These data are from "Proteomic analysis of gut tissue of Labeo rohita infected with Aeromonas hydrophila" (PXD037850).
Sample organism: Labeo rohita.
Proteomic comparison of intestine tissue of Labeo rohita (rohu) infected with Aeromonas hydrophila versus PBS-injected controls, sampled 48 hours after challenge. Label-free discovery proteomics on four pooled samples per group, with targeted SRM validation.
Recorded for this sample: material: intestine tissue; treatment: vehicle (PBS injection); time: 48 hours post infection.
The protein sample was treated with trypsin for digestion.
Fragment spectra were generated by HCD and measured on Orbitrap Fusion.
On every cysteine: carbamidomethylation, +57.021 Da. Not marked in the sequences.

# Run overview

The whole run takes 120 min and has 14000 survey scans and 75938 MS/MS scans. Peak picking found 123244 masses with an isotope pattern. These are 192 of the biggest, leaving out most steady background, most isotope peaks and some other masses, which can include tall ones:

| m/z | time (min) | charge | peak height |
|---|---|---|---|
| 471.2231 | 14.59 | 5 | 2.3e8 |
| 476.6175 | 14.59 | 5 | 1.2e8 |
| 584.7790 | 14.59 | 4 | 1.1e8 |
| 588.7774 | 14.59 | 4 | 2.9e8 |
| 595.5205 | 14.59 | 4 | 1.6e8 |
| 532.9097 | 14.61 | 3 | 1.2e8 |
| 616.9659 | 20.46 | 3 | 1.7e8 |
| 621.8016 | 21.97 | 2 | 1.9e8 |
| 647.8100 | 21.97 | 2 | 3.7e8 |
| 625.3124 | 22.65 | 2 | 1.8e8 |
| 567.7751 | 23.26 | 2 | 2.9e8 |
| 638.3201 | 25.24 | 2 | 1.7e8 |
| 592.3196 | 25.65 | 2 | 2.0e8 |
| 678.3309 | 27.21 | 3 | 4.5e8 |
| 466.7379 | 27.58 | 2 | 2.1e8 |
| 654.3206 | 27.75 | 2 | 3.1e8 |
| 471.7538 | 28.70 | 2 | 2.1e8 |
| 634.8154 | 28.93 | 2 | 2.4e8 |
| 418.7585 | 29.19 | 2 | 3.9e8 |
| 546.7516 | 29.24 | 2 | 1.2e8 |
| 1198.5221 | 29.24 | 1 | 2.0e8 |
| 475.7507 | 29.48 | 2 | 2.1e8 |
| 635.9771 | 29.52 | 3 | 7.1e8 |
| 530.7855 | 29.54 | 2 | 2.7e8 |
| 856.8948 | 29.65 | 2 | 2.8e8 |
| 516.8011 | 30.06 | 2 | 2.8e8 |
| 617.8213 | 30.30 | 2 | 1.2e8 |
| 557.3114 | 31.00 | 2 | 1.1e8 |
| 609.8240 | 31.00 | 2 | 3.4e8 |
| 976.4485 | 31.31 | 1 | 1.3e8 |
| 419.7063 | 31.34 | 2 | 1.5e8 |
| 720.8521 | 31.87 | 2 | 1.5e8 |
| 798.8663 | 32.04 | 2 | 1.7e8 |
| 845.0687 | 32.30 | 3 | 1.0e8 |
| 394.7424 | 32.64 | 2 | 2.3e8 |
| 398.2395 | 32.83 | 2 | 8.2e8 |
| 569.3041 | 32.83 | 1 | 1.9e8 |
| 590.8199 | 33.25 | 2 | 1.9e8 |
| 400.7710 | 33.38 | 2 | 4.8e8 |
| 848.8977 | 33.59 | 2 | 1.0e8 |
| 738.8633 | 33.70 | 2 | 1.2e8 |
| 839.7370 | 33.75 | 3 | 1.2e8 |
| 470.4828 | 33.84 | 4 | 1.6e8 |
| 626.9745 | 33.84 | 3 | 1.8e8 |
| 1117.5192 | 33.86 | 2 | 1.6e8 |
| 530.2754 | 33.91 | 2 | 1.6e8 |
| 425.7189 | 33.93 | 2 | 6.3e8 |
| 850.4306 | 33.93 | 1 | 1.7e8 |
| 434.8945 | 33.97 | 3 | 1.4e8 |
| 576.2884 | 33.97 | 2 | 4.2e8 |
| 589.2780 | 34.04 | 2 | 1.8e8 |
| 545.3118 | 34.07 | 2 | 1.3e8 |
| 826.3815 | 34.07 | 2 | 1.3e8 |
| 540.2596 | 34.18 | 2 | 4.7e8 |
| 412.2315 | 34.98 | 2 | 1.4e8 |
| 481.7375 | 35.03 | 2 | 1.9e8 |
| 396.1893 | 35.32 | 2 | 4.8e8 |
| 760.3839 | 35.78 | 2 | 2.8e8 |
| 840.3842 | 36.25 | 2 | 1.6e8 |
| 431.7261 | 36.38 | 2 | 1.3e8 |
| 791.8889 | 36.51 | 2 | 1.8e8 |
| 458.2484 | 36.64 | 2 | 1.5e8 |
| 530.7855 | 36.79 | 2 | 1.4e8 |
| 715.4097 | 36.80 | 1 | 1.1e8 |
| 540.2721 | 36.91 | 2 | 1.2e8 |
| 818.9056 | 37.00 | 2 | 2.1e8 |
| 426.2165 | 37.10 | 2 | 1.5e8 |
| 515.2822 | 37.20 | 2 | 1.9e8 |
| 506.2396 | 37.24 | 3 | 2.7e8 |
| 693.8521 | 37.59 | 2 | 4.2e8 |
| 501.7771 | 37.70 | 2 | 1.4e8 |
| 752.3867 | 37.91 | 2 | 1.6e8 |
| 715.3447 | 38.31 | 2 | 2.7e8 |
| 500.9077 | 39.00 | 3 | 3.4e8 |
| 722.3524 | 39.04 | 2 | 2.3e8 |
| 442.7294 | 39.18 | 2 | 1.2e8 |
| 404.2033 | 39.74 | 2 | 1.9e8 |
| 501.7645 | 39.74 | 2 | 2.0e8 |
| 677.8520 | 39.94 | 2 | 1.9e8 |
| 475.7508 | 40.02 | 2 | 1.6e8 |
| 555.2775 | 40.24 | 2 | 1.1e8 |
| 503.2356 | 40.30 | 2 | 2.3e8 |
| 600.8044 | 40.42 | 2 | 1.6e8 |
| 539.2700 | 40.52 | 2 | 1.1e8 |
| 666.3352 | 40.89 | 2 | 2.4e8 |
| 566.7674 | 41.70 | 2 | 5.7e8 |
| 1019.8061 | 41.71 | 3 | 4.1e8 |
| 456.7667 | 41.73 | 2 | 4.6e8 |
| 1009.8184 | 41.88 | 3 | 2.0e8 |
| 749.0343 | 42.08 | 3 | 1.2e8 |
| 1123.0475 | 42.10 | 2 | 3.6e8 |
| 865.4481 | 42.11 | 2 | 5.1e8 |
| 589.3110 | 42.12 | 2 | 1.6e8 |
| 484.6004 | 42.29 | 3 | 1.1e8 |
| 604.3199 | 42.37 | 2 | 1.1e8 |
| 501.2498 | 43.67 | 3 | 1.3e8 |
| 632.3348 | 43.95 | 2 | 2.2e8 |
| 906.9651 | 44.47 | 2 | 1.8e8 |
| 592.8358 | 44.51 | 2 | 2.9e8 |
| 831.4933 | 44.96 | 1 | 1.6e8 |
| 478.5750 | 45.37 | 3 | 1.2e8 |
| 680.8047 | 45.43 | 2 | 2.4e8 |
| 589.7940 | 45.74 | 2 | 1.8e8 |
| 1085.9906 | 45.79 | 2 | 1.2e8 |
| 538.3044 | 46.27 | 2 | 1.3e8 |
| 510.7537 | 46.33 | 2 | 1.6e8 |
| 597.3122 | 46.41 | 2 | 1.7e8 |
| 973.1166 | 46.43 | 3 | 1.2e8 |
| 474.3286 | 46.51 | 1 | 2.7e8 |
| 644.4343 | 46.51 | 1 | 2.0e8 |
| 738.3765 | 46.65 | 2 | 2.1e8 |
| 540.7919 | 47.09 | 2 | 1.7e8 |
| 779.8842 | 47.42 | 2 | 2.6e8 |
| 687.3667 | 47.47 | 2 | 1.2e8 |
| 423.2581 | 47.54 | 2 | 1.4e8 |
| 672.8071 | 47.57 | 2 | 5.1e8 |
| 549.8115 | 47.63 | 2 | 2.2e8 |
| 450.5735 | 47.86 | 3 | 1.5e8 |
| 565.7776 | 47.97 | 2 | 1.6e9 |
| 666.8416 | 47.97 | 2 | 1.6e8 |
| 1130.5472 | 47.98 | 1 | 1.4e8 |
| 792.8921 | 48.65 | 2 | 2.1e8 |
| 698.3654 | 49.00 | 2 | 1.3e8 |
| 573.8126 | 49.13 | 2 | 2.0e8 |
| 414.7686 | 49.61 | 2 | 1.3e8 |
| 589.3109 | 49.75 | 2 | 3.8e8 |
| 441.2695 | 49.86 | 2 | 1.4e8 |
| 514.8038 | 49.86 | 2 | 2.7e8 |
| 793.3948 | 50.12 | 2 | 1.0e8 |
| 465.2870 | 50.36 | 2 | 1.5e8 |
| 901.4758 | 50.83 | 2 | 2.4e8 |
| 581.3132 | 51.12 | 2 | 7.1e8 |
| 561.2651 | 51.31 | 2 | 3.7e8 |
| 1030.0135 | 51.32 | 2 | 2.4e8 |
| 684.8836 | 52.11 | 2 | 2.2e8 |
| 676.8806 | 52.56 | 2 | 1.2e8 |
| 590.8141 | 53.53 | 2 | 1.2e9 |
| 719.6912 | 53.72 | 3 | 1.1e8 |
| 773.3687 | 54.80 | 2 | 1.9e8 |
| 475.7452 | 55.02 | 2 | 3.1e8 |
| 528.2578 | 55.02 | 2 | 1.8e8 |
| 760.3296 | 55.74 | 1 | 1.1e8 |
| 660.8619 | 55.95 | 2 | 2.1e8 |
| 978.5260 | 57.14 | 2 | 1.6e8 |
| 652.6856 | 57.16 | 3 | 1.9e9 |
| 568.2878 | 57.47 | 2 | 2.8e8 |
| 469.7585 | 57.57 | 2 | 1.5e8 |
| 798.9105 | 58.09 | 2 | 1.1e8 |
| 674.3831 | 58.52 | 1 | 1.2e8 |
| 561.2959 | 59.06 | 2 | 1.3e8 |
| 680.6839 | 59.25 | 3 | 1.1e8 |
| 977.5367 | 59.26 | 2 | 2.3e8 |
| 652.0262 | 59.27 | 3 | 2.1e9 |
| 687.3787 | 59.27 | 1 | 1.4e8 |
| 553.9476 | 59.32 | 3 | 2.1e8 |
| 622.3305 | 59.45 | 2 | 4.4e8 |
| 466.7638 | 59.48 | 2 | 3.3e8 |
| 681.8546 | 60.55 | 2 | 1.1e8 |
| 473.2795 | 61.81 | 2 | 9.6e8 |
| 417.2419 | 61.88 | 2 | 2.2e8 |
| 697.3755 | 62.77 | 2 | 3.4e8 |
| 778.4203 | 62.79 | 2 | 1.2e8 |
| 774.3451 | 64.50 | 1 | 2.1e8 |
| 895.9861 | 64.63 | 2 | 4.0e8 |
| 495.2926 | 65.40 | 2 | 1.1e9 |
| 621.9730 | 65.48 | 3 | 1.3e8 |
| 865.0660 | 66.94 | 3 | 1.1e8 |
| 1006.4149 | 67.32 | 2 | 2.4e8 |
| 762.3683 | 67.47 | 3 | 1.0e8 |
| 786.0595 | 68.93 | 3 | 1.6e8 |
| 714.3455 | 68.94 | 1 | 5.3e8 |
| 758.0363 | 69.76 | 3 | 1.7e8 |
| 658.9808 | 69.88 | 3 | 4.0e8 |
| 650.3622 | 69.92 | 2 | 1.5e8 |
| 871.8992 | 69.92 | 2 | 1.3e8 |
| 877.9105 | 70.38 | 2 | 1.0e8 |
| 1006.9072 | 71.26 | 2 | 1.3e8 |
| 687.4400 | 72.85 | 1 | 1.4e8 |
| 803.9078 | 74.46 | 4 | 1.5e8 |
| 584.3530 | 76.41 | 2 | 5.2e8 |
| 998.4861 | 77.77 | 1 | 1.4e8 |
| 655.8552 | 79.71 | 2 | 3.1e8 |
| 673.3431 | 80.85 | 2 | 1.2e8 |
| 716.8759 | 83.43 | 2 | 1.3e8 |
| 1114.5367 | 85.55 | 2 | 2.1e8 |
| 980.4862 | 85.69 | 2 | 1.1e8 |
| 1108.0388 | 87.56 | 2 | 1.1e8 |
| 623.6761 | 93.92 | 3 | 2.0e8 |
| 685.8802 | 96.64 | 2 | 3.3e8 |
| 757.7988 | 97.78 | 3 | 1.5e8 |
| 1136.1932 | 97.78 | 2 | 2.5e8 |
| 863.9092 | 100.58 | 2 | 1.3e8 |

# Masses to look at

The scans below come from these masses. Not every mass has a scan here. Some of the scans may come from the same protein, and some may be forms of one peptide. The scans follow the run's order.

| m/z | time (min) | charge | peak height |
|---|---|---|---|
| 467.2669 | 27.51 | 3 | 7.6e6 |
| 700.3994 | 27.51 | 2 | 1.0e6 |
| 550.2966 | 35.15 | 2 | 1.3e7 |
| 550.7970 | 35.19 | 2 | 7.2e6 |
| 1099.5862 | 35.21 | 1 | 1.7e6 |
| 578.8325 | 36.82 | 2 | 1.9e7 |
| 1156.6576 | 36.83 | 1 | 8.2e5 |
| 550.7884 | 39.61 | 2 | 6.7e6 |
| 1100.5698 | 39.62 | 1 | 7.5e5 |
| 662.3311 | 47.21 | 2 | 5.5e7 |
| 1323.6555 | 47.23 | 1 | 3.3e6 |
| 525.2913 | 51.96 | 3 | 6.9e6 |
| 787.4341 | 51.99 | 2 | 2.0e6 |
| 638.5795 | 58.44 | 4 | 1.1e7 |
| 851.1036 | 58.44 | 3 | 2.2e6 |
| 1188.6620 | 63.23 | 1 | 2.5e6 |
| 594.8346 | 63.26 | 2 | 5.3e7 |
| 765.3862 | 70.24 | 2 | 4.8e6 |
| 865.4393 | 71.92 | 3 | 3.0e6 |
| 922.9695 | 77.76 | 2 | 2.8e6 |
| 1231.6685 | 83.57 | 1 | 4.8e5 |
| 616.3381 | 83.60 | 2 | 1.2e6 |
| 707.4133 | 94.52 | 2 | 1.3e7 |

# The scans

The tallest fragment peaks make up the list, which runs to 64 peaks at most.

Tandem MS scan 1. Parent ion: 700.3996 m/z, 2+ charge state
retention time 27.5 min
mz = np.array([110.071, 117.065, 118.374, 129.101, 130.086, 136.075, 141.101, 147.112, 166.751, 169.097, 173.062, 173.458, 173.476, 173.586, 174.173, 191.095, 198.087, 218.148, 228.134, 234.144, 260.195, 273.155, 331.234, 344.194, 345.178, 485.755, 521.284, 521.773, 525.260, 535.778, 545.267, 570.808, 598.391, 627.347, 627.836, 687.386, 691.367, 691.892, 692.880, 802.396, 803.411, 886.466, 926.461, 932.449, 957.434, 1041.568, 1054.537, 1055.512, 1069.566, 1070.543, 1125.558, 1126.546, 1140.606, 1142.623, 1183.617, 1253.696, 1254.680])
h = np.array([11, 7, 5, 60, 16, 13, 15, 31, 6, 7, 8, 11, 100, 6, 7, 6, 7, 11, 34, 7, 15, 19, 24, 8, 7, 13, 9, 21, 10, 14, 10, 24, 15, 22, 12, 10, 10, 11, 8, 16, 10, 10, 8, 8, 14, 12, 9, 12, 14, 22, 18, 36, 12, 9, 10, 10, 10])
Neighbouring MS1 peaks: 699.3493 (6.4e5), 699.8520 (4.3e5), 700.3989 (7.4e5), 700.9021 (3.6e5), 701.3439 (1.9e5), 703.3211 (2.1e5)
Labelled peaks: y1 = 147.11; y2 = 260.20; y3 = 331.23; y6 = 598.39; b5 = 545.27; b7 = 802.40; b9^2 = 485.76; b10 = 1069.57; b11 = 1140.61; b11^2 = 570.81; b12 = 1253.70; b12^2 = 627.35; y1-18 = 129.10; y1-17 = 130.09; a10 = 1041.57; prec-17^2 = 691.89
Proposed peptides: {"SRDSVKEPAVALK": 0.99}

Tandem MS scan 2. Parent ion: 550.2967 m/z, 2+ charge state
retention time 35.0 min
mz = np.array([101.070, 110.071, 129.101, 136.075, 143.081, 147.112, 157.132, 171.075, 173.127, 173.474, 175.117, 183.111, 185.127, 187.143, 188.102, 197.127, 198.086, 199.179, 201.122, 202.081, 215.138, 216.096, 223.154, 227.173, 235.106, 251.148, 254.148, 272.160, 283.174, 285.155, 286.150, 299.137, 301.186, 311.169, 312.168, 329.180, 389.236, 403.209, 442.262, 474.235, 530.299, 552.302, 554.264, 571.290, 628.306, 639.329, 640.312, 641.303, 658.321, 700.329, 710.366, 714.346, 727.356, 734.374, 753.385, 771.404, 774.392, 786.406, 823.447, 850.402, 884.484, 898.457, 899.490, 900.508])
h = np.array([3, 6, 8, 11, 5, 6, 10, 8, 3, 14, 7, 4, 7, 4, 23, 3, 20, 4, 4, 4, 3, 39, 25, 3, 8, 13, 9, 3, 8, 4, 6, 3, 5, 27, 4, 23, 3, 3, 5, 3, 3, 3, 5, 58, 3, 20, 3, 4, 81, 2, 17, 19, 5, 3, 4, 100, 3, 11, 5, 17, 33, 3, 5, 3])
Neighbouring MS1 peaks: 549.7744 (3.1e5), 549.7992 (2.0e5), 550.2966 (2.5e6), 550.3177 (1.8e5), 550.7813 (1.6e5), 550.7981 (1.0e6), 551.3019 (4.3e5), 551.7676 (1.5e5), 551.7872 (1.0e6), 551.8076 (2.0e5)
Labelled peaks: y1 = 175.12; y5 = 474.24; y6 = 571.29; y6^2 = 286.15; y7 = 658.32; y8 = 771.40; y9 = 884.48; b2 = 216.10; b3 = 329.18; b4 = 442.26; y6-17 = 554.26; y7-18 = 640.31; b2-18 = 198.09; b3-18 = 311.17; a2 = 188.10; a3 = 301.19; int(LS-28) = 173.13; int(LS-18) = 183.11; int(TI-28) = 187.14; int(TI-18) = 197.13; int(IL-28) = 199.18; int(LS) = 201.12; int(TI) = 215.14; int(IL) = 227.17
Proposed peptides: {"NTILSPANGGR": 0.99}

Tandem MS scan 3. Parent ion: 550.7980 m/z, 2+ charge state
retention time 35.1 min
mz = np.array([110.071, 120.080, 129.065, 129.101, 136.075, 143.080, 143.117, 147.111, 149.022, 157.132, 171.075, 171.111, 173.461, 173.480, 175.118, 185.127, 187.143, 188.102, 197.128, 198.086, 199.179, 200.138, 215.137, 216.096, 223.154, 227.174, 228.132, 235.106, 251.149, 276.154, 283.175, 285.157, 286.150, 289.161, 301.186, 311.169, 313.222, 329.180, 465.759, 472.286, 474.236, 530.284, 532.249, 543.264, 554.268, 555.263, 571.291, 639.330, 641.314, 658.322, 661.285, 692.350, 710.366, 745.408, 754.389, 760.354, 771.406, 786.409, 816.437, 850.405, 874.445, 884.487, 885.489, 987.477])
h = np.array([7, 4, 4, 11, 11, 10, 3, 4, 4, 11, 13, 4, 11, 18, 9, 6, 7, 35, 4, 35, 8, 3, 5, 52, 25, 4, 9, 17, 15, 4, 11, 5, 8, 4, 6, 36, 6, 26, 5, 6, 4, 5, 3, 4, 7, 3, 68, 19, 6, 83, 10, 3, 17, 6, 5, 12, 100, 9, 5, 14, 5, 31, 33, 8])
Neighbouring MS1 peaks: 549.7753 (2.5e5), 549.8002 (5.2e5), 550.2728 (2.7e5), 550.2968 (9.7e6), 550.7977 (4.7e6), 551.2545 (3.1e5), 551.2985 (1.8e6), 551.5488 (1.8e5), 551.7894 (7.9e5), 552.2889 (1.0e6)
Labelled peaks: y1 = 175.12; y3 = 289.16; y5 = 474.24; y6 = 571.29; y6^2 = 286.15; y7 = 658.32; y8 = 771.41; y9 = 884.49; b2 = 216.10; b3 = 329.18; y6-17 = 554.27; b2-18 = 198.09; b3-18 = 311.17; a2 = 188.10; a3 = 301.19; int(TI-28) = 187.14; int(TI-18) = 197.13; int(IL-28) = 199.18; int(TI) = 215.14; int(IL) = 227.17; y9 iso1 = 885.49
Proposed peptides: {"NTILSPANGGR as its M+1 isotope": 0.99}

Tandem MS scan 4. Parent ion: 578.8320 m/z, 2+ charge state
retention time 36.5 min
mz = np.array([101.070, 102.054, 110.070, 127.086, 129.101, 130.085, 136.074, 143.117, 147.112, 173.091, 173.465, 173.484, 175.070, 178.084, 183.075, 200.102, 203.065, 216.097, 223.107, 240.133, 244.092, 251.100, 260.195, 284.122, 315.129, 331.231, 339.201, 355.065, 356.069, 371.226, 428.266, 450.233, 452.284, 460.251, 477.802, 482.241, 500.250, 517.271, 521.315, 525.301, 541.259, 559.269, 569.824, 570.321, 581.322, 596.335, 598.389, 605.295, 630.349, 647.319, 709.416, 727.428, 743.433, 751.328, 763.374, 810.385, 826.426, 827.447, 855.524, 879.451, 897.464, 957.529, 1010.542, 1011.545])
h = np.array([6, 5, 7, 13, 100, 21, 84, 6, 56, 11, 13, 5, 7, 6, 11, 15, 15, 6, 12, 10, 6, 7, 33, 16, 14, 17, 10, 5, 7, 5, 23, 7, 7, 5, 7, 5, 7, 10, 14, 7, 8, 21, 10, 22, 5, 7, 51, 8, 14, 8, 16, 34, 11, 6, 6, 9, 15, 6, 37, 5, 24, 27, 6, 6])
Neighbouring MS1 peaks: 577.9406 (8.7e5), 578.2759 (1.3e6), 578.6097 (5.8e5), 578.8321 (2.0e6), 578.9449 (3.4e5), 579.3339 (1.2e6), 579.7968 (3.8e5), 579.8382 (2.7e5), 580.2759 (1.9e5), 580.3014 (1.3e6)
Against scan 1, the neutral mass is about 243.14 Da lighter. Shared peaks include scan 1's y1, y2, y3 and y6. Shifted by that mass: scan 1's b7 to 559.27 (b5 here), b10 to 826.43 (b8 here), b11 to 897.46 (b9 here), b12 to 1010.54 (b10 here).
Labelled peaks: y1 = 147.11; y2 = 260.20; y3 = 331.23; y6 = 598.39; y7 = 727.43; y8 = 855.52; y8^2 = 428.27; y9^2 = 477.80; y10^2 = 521.32; b2 = 203.07; b5 = 559.27; b8 = 826.43; b9 = 897.46; b10 = 1010.54; y1-18 = 129.10; y1-17 = 130.09; y7-18 = 709.42; b3-18 = 284.12; b5-18 = 541.26; b9-18 = 879.45; a2 = 175.07; prec-18^2 = 569.82; prec-17^2 = 570.32; int(PAVA) = 339.20; int(PAVAL) = 452.28; imm(E) = 102.05; b10 iso1 = 1011.55
Proposed peptides: {"DSVKEPAVALK": 0.99}

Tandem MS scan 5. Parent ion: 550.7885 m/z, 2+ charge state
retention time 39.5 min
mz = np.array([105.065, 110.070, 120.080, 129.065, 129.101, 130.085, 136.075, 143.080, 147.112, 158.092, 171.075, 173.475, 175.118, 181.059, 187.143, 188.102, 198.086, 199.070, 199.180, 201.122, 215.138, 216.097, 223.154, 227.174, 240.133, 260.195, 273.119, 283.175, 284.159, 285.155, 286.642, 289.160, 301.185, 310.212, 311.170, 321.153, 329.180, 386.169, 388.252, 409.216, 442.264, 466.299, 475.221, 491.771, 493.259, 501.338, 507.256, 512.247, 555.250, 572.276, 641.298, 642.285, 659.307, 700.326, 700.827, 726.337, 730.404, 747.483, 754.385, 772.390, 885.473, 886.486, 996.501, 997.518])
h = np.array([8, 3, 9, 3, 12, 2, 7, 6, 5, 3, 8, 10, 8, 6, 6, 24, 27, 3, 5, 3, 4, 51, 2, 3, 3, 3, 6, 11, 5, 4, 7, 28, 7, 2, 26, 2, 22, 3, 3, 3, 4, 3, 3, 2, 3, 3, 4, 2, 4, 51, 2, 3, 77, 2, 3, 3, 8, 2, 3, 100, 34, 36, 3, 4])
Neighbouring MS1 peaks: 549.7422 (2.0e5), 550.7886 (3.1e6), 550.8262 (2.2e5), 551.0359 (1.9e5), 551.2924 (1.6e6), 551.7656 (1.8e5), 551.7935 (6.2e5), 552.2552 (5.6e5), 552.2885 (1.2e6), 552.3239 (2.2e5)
Against scan 2, this peptide measures about 0.98 Da heavier. The peaks in common include scan 2's b2, b3, b4 and y1. Shifted by that mass, divided by the ion's charge: that scan's y5 to 475.22, y6 to 572.28, y6^2 to 286.64, y7 to 659.31, y8 to 772.39.
Labelled peaks: y1 = 175.12; y3 = 289.16; y5 = 475.22; y6 = 572.28; y6^2 = 286.64; y7 = 659.31; y8 = 772.39; y9 = 885.47; b2 = 216.10; b3 = 329.18; b4 = 442.26; y1-17 = 158.09; y6-17 = 555.25; y7-18 = 641.30; y7-17 = 642.29; y7-18^2 = 321.15; y8-18 = 754.39; b2-18 = 198.09; b2-17 = 199.07; b3-18 = 311.17; a2 = 188.10; a3 = 301.19; int(TI-28) = 187.14; int(IL-28) = 199.18; int(LS) = 201.12; int(TI) = 215.14; int(IL) = 227.17
Proposed peptides: {"NTILSPAN[+0.9840]GGR": 0.95}

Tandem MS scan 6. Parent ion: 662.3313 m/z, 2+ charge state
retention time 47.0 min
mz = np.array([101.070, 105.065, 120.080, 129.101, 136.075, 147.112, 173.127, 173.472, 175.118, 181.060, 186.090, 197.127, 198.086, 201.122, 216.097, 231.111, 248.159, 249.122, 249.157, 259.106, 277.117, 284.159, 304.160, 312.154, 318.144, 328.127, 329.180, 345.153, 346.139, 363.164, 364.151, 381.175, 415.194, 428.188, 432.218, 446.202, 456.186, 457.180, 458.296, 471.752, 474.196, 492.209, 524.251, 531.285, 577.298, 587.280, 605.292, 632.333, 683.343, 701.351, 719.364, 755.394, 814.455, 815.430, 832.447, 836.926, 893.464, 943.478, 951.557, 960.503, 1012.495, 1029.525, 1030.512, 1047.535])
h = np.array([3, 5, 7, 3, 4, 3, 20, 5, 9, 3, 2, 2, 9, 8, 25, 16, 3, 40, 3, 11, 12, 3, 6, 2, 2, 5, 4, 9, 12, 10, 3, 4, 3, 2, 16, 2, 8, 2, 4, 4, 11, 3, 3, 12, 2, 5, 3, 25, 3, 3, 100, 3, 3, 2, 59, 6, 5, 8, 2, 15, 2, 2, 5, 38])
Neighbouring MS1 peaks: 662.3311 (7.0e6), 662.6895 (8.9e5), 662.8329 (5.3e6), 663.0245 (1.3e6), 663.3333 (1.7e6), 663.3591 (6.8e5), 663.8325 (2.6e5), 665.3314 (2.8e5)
Labelled peaks: y1 = 175.12; y2 = 304.16; y3 = 432.22; y4 = 531.29; y5 = 632.33; y6 = 719.36; y7 = 832.45; y8 = 960.50; y9 = 1047.54; b2 = 277.12; b3 = 364.15; b4 = 492.21; b5 = 605.29; y3-17 = 415.19; y6-18 = 701.35; y8-17 = 943.48; y8-18^2 = 471.75; y9-18 = 1029.53; y9-17 = 1030.51; b2-18 = 259.11; b3-18 = 346.14; b4-18 = 474.20; b5-18 = 587.28; a2 = 249.12; a5 = 577.30; int(LS-28) = 173.13; int(SQ-18) = 198.09; int(LS) = 201.12; int(SQ) = 216.10; int(SQL) = 329.18; int(FSQ-18) = 345.15; int(FSQ) = 363.16; imm(Q) = 101.07; imm(F) = 120.08
Proposed peptides: {"EFSQLSTVQER": 0.99}

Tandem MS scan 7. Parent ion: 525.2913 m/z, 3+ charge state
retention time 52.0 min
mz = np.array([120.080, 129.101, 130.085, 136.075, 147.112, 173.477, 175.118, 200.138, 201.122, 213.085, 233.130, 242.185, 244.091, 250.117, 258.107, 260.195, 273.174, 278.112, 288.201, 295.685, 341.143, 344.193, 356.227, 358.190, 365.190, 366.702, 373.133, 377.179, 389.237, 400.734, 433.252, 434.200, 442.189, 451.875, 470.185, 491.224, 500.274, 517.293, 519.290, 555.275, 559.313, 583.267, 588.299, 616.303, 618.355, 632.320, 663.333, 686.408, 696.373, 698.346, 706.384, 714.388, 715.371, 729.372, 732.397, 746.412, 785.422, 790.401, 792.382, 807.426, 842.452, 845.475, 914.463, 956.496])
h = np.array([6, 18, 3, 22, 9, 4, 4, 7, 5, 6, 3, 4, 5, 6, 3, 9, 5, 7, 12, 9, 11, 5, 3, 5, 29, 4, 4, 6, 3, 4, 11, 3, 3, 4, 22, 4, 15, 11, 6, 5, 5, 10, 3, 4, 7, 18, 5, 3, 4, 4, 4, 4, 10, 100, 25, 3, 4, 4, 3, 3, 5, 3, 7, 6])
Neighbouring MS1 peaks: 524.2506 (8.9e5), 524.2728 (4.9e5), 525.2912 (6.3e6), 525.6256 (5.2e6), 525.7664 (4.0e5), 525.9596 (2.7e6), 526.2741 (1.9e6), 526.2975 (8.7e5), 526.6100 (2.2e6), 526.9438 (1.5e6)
Labelled peaks: y1 = 147.11; y2 = 260.20; y3 = 389.24; y4 = 517.29; y5 = 632.32; y6 = 729.37; y6^2 = 365.19; y7 = 842.45; y8 = 956.50; b2 = 242.19; b3 = 356.23; b4 = 519.29; b5 = 618.36; b6 = 732.40; b6^2 = 366.70; b7 = 845.48; y1-18 = 129.10; y1-17 = 130.09; b6-17 = 715.37; b6-17^2 = 358.19; int(PD) = 213.09; int(DQ) = 244.09; int(NY-28) = 250.12; int(QE) = 258.11; int(NY) = 278.11; int(PDQ) = 341.14; int(DQE) = 373.13; int(NYV) = 377.18; int(PDQE) = 470.19; int(NYVN) = 491.22; int(PDQEL) = 583.27; imm(Y) = 136.08
Proposed peptides: {"LKNYVNLPDQELK": 0.99}
Likely co-fragmented peptide: RIYPPSAEYPDLR, 3+, precursor 526.27. Ions: y1 = 175.12; y2 = 288.20; b3 = 433.25; b6 = 714.39; b7 = 785.42; y6 = 792.38; b8 = 914.46

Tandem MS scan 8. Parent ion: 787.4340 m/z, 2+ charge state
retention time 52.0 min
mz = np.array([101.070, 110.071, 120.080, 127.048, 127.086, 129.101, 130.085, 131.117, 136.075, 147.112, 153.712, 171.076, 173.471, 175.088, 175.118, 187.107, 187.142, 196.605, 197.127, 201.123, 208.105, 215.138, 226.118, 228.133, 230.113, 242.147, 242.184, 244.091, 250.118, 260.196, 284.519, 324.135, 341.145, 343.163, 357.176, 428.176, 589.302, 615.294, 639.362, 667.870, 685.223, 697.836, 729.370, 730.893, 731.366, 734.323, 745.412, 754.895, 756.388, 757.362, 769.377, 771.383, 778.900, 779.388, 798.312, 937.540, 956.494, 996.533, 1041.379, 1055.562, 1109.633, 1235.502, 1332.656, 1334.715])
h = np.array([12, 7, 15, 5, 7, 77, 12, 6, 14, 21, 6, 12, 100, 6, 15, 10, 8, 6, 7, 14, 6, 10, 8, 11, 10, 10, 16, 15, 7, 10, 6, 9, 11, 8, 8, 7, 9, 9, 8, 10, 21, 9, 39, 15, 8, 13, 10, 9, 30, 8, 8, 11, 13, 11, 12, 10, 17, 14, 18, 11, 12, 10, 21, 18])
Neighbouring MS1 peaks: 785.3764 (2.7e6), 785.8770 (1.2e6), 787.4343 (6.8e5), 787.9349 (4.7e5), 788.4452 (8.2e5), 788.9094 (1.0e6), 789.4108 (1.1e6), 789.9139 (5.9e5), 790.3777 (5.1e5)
Same neutral mass as scan 7, at another charge and at about the same time. The peaks in common include scan 7's b2, y1, y2, y6 and y8.
Labelled peaks: y1 = 147.11; y2 = 260.20; y6 = 729.37; y8 = 956.49; y9 = 1055.56; y11 = 1332.66; y12^2 = 730.89; b2 = 242.18; y1-18 = 129.10; y1-17 = 130.09; y5-17 = 615.29; int(PDQ) = 341.15; imm(Q) = 101.07; imm(Y) = 136.08
Proposed peptides: {"LKNYVNLPDQELK": 0.99}

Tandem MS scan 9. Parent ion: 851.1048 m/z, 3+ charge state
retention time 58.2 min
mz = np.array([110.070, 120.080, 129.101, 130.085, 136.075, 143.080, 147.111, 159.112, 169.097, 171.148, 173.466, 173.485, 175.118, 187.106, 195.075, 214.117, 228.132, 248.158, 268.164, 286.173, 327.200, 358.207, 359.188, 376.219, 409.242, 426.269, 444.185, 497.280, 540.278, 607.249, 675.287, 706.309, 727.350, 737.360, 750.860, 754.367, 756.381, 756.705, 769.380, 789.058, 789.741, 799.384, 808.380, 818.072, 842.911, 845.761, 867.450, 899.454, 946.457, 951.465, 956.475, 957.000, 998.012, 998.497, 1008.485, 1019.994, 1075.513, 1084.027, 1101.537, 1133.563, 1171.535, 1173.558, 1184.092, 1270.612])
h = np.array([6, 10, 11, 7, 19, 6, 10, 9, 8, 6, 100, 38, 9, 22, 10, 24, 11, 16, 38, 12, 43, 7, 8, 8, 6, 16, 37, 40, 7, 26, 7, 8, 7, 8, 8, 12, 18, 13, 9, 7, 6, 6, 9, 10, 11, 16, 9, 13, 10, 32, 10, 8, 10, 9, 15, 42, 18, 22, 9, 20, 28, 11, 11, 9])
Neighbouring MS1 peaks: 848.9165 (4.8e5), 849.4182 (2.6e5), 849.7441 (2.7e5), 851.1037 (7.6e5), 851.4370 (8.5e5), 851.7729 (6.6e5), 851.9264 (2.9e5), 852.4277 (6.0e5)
Labelled peaks: y1 = 147.11; y2 = 248.16; y3 = 376.22; y6 = 754.37; y7 = 867.45; y16^2 = 951.47; y17^2 = 1019.99; y18^2 = 1084.03; y19^2 = 1133.56; y20^3 = 789.06; y21^3 = 818.07; b2 = 187.11; b3 = 286.17; b14^2 = 769.38; b15^2 = 842.91; b16^2 = 899.45; b17^2 = 956.48; y1-18 = 129.10; y1-17 = 130.09; y3-18 = 358.21; y3-17 = 359.19; y13-18^2 = 756.38; y18-17^2 = 1075.51; b2-18 = 169.10; b3-18 = 268.16; b18-17^2 = 998.50; a2 = 159.11; int(VQ) = 228.13; int(VVQ) = 327.20; imm(H) = 110.07; imm(F) = 120.08; imm(Y) = 136.08
Proposed peptides: {"VSVVQHSERPSPSFFLNTYQTK": 0.99}

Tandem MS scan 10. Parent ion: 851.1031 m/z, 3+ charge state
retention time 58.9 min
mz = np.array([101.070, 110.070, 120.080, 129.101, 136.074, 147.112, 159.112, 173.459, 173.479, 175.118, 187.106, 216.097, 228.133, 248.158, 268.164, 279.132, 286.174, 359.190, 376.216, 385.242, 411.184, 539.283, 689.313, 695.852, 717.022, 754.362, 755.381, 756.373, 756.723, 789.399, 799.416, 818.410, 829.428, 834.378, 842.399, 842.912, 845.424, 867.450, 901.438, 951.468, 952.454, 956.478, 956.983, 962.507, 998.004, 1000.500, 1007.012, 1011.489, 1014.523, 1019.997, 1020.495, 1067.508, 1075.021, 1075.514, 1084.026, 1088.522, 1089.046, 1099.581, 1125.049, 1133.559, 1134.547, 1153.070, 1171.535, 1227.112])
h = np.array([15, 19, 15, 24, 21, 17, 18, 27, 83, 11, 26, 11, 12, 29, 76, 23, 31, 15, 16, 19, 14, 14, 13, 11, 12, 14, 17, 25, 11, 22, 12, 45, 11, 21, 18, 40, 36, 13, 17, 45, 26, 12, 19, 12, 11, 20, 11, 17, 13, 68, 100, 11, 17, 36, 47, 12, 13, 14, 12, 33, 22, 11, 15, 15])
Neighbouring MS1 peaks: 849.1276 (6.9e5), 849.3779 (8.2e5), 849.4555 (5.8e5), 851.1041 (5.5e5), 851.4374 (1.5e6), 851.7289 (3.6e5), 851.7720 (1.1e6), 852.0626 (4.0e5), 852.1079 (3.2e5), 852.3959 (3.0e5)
Same precursor as scan 9. Shared peaks include that scan's y2, y3, y6, y7, y16^2, y17^2, y18^2 and y19^2.
Labelled peaks: y1 = 147.11; y2 = 248.16; y3 = 376.22; y4 = 539.28; y6 = 754.36; y7 = 867.45; y8 = 1014.52; y16^2 = 951.47; y17^2 = 1020.00; y18^2 = 1084.03; y19^2 = 1133.56; b2 = 187.11; b3 = 286.17; b4 = 385.24; b13^2 = 695.85; b15^2 = 842.91; b17^2 = 956.48; b18^2 = 1007.01; b19^2 = 1088.52; y1-18 = 129.10; y3-17 = 359.19; y13-18^2 = 756.37; y17-17^2 = 1011.49; y18-18^2 = 1075.02; y18-17^2 = 1075.51; y19-17^2 = 1125.05; b3-18 = 268.16; b18-18^2 = 998.00; a2 = 159.11; prec-17^3 = 845.42; int(NT) = 216.10; int(VQ) = 228.13; imm(Q) = 101.07; imm(H) = 110.07; imm(F) = 120.08; imm(Y) = 136.07; b17^2 iso1 = 956.98; y17^2 iso1 = 1020.50
Proposed peptides: {"VSVVQHSERPSPSFFLNTYQTK": 0.99}

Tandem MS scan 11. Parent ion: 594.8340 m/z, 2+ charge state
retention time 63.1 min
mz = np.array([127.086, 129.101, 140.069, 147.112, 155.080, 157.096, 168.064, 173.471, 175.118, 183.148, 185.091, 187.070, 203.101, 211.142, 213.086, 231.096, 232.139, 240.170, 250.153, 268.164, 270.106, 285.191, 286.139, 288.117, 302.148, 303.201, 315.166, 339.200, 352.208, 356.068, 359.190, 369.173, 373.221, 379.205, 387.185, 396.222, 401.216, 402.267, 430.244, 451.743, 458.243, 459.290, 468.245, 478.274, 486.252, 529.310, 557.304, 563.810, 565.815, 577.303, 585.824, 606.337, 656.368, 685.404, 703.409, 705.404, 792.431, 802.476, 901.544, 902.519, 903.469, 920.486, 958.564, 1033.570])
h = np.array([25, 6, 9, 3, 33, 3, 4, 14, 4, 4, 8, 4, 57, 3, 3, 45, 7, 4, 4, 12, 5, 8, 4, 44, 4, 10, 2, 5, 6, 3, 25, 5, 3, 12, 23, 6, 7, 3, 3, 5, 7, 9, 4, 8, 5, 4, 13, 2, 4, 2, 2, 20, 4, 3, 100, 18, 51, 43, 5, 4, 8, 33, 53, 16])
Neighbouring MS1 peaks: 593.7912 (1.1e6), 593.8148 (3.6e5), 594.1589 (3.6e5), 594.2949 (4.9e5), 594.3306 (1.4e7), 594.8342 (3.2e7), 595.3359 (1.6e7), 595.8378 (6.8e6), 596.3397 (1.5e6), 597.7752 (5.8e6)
Labelled peaks: y1 = 147.11; y3 = 303.20; y4 = 402.27; y5 = 459.29; y7 = 703.41; y7^2 = 352.21; y8 = 802.48; y9 = 901.54; y10 = 958.56; b2 = 231.10; b3 = 288.12; b4 = 387.19; b5 = 486.25; y1-18 = 129.10; y3-18 = 285.19; b2-18 = 213.09; b3-18 = 270.11; b4-18 = 369.17; b5-18 = 468.25; a2 = 203.10; a4 = 359.19; prec-18^2 = 585.82; int(GV) = 157.10; int(EG) = 187.07; int(EGV) = 286.14; int(PFG) = 302.15; int(VPFG) = 401.22; int(PFGVGV) = 557.30
Proposed peptides: {"TEGVVPFGVGVK": 0.99}
Likely co-fragmented peptide: GPLQSVQVFGR, 2+, precursor 594.33. Ions: b2 = 155.08; y1 = 175.12; y2 = 232.14; b3 = 268.16; y3 = 379.21; b4 = 396.22; y4 = 478.27; y6 = 705.40; y7 = 792.43; y8 = 920.49; y9 = 1033.57

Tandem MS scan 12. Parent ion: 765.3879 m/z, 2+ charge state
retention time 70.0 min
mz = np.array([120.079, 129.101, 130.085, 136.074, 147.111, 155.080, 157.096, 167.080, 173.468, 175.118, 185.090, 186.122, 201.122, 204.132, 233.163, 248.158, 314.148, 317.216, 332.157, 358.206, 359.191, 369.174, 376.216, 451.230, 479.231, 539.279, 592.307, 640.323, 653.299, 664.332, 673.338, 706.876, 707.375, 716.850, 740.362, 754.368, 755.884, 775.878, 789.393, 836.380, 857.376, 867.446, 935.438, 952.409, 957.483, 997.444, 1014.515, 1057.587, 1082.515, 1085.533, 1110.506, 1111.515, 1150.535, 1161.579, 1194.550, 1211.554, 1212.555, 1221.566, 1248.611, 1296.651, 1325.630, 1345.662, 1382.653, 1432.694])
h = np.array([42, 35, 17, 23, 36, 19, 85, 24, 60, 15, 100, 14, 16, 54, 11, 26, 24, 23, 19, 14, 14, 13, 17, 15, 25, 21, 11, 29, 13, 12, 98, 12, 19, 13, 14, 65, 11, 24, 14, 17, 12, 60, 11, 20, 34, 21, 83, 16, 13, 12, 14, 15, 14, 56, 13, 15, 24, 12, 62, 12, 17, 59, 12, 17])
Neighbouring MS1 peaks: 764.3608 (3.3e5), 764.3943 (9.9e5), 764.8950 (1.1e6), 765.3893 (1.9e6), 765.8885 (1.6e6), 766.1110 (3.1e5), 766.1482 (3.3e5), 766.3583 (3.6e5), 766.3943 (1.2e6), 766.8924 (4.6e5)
Relative to scan 10, the neutral mass is about 1021.53 Da lighter. The peaks in common include scan 10's y1, y2, y3, y4, y6, y7 and y8.
Labelled peaks: y1 = 147.11; y2 = 248.16; y3 = 376.22; y4 = 539.28; y5 = 640.32; y6 = 754.37; y7 = 867.45; y8 = 1014.52; y9 = 1161.58; y10 = 1248.61; y11 = 1345.66; y11^2 = 673.34; y12 = 1432.69; y12^2 = 716.85; b2 = 185.09; b4 = 369.17; y1-18 = 129.10; y1-17 = 130.09; y3-18 = 358.21; y3-17 = 359.19; y11-18^2 = 664.33; b2-18 = 167.08; a2 = 157.10; int(PSF-18) = 314.15; int(PSF) = 332.16; int(PSFFL) = 592.31; imm(F) = 120.08; imm(Y) = 136.07
Proposed peptides: {"PSPSFFLNTYQTK": 0.99}

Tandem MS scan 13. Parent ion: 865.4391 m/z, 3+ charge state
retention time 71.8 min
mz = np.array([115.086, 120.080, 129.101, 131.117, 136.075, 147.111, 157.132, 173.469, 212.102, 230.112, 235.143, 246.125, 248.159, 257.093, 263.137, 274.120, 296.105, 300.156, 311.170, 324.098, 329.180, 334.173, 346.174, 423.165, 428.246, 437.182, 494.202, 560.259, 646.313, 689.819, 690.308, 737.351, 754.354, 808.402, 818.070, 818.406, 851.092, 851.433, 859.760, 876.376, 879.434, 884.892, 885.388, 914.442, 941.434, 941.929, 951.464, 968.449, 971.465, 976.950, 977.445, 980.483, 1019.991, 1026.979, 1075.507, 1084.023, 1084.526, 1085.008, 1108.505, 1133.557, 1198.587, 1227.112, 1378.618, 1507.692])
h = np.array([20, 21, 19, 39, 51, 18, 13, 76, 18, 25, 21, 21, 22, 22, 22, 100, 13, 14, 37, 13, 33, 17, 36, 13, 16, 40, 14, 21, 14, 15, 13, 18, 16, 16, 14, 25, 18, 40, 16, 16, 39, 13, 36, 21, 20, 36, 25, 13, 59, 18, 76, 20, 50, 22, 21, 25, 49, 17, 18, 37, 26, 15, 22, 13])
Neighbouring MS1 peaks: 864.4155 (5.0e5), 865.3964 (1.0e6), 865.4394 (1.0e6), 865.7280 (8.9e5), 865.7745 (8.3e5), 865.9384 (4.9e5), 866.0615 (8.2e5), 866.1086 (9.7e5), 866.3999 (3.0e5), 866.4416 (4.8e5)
Labelled peaks: y1 = 147.11; y2 = 248.16; y16^2 = 951.46; y17^2 = 1019.99; y18^2 = 1084.02; y19^2 = 1133.56; y21^3 = 818.07; b2 = 230.11; b3 = 329.18; b4 = 428.25; y1-18 = 129.10; y18-17^2 = 1075.51; b2-18 = 212.10; b3-18 = 311.17; a1 = 115.09; prec-17^3 = 859.76; imm(F) = 120.08; imm(Y) = 136.08; y21^3 iso1 = 818.41; y18^2 iso1 = 1084.53
Proposed peptides: {"[+43.0058]-VSVVQHSERPSPSFFLNTYQTK": 0.35}

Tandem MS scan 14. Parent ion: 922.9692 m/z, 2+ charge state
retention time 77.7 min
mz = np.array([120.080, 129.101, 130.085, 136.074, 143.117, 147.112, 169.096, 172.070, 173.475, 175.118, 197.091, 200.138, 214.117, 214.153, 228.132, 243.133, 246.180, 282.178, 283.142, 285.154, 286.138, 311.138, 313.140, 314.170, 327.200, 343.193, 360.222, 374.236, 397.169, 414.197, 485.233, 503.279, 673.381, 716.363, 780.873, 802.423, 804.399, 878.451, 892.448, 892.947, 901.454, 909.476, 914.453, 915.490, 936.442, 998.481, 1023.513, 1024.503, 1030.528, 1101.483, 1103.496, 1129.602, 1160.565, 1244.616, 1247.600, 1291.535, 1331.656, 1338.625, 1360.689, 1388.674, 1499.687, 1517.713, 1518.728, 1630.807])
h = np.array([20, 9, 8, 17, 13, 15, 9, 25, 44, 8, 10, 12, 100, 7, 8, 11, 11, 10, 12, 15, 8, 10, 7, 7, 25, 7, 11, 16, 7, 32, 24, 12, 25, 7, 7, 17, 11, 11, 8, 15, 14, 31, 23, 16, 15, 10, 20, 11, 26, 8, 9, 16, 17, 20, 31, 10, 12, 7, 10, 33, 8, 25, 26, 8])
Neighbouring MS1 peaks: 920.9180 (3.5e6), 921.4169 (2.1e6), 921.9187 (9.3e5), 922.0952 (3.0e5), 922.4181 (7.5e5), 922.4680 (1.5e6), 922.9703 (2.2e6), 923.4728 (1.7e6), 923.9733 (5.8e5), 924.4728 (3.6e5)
Labelled peaks: y1 = 147.11; y2 = 246.18; y3 = 360.22; y8 = 909.48; y9 = 1023.51; y10 = 1160.57; y11 = 1247.60; y12 = 1360.69; y13^2 = 716.36; y14^2 = 780.87; b1 = 172.07; b2 = 285.15; b3 = 414.20; b4 = 485.23; b8 = 936.44; b12 = 1338.63; y1-18 = 129.10; y1-17 = 130.09; y3-17 = 343.19; y8-17 = 892.45; b3-17 = 397.17; b7-18 = 804.40; b10-17 = 1103.50; prec-17^2 = 914.45; int(IEA) = 314.17; imm(F) = 120.08
Proposed peptides: {"[+43.0058]-QIEAISHNPSFAFNVK": 0.90}

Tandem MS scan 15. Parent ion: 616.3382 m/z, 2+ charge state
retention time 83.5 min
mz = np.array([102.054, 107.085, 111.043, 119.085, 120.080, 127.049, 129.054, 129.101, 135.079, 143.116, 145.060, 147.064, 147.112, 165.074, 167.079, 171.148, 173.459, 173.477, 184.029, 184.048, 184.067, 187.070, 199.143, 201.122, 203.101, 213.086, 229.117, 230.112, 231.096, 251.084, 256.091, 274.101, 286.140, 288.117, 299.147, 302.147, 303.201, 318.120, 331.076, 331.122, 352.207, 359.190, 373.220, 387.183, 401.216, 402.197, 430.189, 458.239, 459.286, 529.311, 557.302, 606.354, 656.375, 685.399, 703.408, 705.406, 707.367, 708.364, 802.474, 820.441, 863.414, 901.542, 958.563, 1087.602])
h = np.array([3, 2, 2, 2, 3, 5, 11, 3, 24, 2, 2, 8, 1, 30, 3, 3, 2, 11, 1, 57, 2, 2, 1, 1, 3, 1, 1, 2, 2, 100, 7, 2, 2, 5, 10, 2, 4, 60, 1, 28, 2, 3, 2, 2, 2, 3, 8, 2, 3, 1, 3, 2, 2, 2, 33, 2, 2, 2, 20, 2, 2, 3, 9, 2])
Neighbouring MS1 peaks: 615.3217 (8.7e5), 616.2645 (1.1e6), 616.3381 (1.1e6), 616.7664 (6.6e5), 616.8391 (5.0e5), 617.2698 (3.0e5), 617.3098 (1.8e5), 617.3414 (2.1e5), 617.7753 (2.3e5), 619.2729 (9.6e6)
Relative to scan 11, this peptide measures about 43.01 Da heavier. Recurring here: that scan's y1, y3, y5, y7, y7^2, y8, y9 and y10. Shifted by that mass: scan 11's b2 to 274.10, b3 to 331.12, b4 to 430.19.
Labelled peaks: y1 = 147.11; y3 = 303.20; y5 = 459.29; y6 = 606.35; y7 = 703.41; y7^2 = 352.21; y8 = 802.47; y9 = 901.54; y10 = 958.56; y11 = 1087.60; b1 = 145.06; b2 = 274.10; b3 = 331.12; b4 = 430.19; y1-18 = 129.10; b2-18 = 256.09; a4 = 402.20; int(PFG) = 302.15; int(VPFG) = 401.22; int(PFGVG) = 458.24; int(PFGVGV) = 557.30; imm(E) = 102.05; imm(F) = 120.08
Proposed peptides: {"[+43.0058]-TEGVVPFGVGVK": 0.90}

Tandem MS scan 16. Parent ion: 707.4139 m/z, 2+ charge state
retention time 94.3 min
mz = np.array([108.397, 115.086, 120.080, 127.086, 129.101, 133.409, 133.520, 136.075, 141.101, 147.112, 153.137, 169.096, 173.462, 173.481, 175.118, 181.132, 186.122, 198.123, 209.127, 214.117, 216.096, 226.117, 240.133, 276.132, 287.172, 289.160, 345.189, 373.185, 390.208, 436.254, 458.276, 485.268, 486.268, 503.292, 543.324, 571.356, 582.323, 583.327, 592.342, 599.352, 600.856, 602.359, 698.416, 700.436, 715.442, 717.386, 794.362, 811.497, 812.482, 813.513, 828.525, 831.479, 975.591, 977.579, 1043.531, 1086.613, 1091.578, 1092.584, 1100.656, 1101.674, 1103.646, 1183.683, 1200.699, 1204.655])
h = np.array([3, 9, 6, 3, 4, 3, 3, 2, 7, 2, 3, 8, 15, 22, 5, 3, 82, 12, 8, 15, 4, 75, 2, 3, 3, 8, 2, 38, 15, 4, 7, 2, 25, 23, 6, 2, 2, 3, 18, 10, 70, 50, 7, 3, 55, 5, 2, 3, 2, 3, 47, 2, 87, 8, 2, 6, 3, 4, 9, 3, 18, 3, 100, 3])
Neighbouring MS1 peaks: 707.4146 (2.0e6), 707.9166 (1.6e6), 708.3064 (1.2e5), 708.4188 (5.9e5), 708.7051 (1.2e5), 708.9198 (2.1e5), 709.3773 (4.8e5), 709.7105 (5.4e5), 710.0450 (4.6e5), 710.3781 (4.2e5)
Labelled peaks: y1 = 175.12; y3 = 289.16; y4 = 390.21; y5 = 503.29; y6 = 602.36; y7 = 715.44; y8 = 828.53; y9 = 975.59; y10 = 1103.65; y11 = 1200.70; y11^2 = 600.86; b2 = 214.12; y4-17 = 373.19; y5-17 = 486.27; y8-17 = 811.50; y10-18^2 = 543.32; y11-17 = 1183.68; y11-17^2 = 592.34; a2 = 186.12; int(PQ-28) = 198.12; int(TGG) = 216.10; int(PQ) = 226.12; int(QF) = 276.13; int(PQFLI) = 599.35; int(PQFLIV) = 698.42; imm(F) = 120.08
Proposed peptides: {"NVPQFLIVLTGGR": 0.99}

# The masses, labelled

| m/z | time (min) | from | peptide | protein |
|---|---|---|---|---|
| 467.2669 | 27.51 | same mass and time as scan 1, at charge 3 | SRDSVKEPAVALK | Collagen alpha-3(VI) chain-like protein (A0A498NB91) |
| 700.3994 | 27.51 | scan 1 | SRDSVKEPAVALK | Collagen alpha-3(VI) chain-like protein (A0A498NB91) |
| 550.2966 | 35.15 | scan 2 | NTILSPANGGR | Collagen alpha-3(VI) chain-like protein (A0A498NB91) |
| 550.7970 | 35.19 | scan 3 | NTILSPANGGR as its M+1 isotope | Collagen alpha-3(VI) chain-like protein (A0A498NB91) |
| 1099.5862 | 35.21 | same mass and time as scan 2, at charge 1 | NTILSPANGGR | Collagen alpha-3(VI) chain-like protein (A0A498NB91) |
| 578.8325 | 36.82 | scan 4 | DSVKEPAVALK | Collagen alpha-3(VI) chain-like protein (A0A498NB91) |
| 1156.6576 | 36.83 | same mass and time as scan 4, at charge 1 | DSVKEPAVALK | Collagen alpha-3(VI) chain-like protein (A0A498NB91) |
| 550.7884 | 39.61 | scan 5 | NTILSPAN[+0.9840]GGR | Collagen alpha-3(VI) chain-like protein (A0A498NB91) |
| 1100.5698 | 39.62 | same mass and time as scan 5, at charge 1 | NTILSPAN[+0.9840]GGR | Collagen alpha-3(VI) chain-like protein (A0A498NB91) |
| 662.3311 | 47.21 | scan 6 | EFSQLSTVQER | Collagen alpha-3(VI) chain-like protein (A0A498NB91) |
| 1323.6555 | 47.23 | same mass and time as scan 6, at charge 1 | EFSQLSTVQER | Collagen alpha-3(VI) chain-like protein (A0A498NB91) |
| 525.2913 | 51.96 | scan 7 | LKNYVNLPDQELK | Collagen alpha-3(VI) chain-like protein (A0A498NB91) |
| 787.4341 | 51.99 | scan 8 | LKNYVNLPDQELK | Collagen alpha-3(VI) chain-like protein (A0A498NB91) |
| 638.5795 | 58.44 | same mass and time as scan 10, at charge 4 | VSVVQHSERPSPSFFLNTYQTK | Collagen alpha-3(VI) chain-like protein (A0A498NB91) |
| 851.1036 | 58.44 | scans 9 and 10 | VSVVQHSERPSPSFFLNTYQTK | Collagen alpha-3(VI) chain-like protein (A0A498NB91) |
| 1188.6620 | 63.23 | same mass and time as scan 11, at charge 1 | TEGVVPFGVGVK | Collagen alpha-3(VI) chain-like protein (A0A498NB91) |
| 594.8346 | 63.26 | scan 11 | TEGVVPFGVGVK | Collagen alpha-3(VI) chain-like protein (A0A498NB91) |
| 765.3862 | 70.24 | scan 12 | PSPSFFLNTYQTK | Collagen alpha-3(VI) chain-like protein (A0A498NB91) |
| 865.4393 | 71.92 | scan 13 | [+43.0058]-VSVVQHSERPSPSFFLNTYQTK (only a guess) | Collagen alpha-3(VI) chain-like protein (A0A498NB91), if the peptide is right |
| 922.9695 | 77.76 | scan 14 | [+43.0058]-QIEAISHNPSFAFNVK | Collagen alpha-3(VI) chain-like protein (A0A498NB91) |
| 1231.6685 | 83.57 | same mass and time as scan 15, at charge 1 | [+43.0058]-TEGVVPFGVGVK | Collagen alpha-3(VI) chain-like protein (A0A498NB91) |
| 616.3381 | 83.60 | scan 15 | [+43.0058]-TEGVVPFGVGVK | Collagen alpha-3(VI) chain-like protein (A0A498NB91) |
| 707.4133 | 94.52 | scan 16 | NVPQFLIVLTGGR | Collagen alpha-3(VI) chain-like protein (A0A498NB91) |

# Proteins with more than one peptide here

- Scans 1, 2, 3, 4, 5, 6, 7, 8, 9, 10, 11, 12, 14, 15 and 16: 10 peptides of Collagen alpha-3(VI) chain-like protein (ROHU_018803, A0A498NB91). These scans cover residues 677-698, 727-737, 741-778 and 784-823 of its 4941 residues. Scan 13 may belong here too.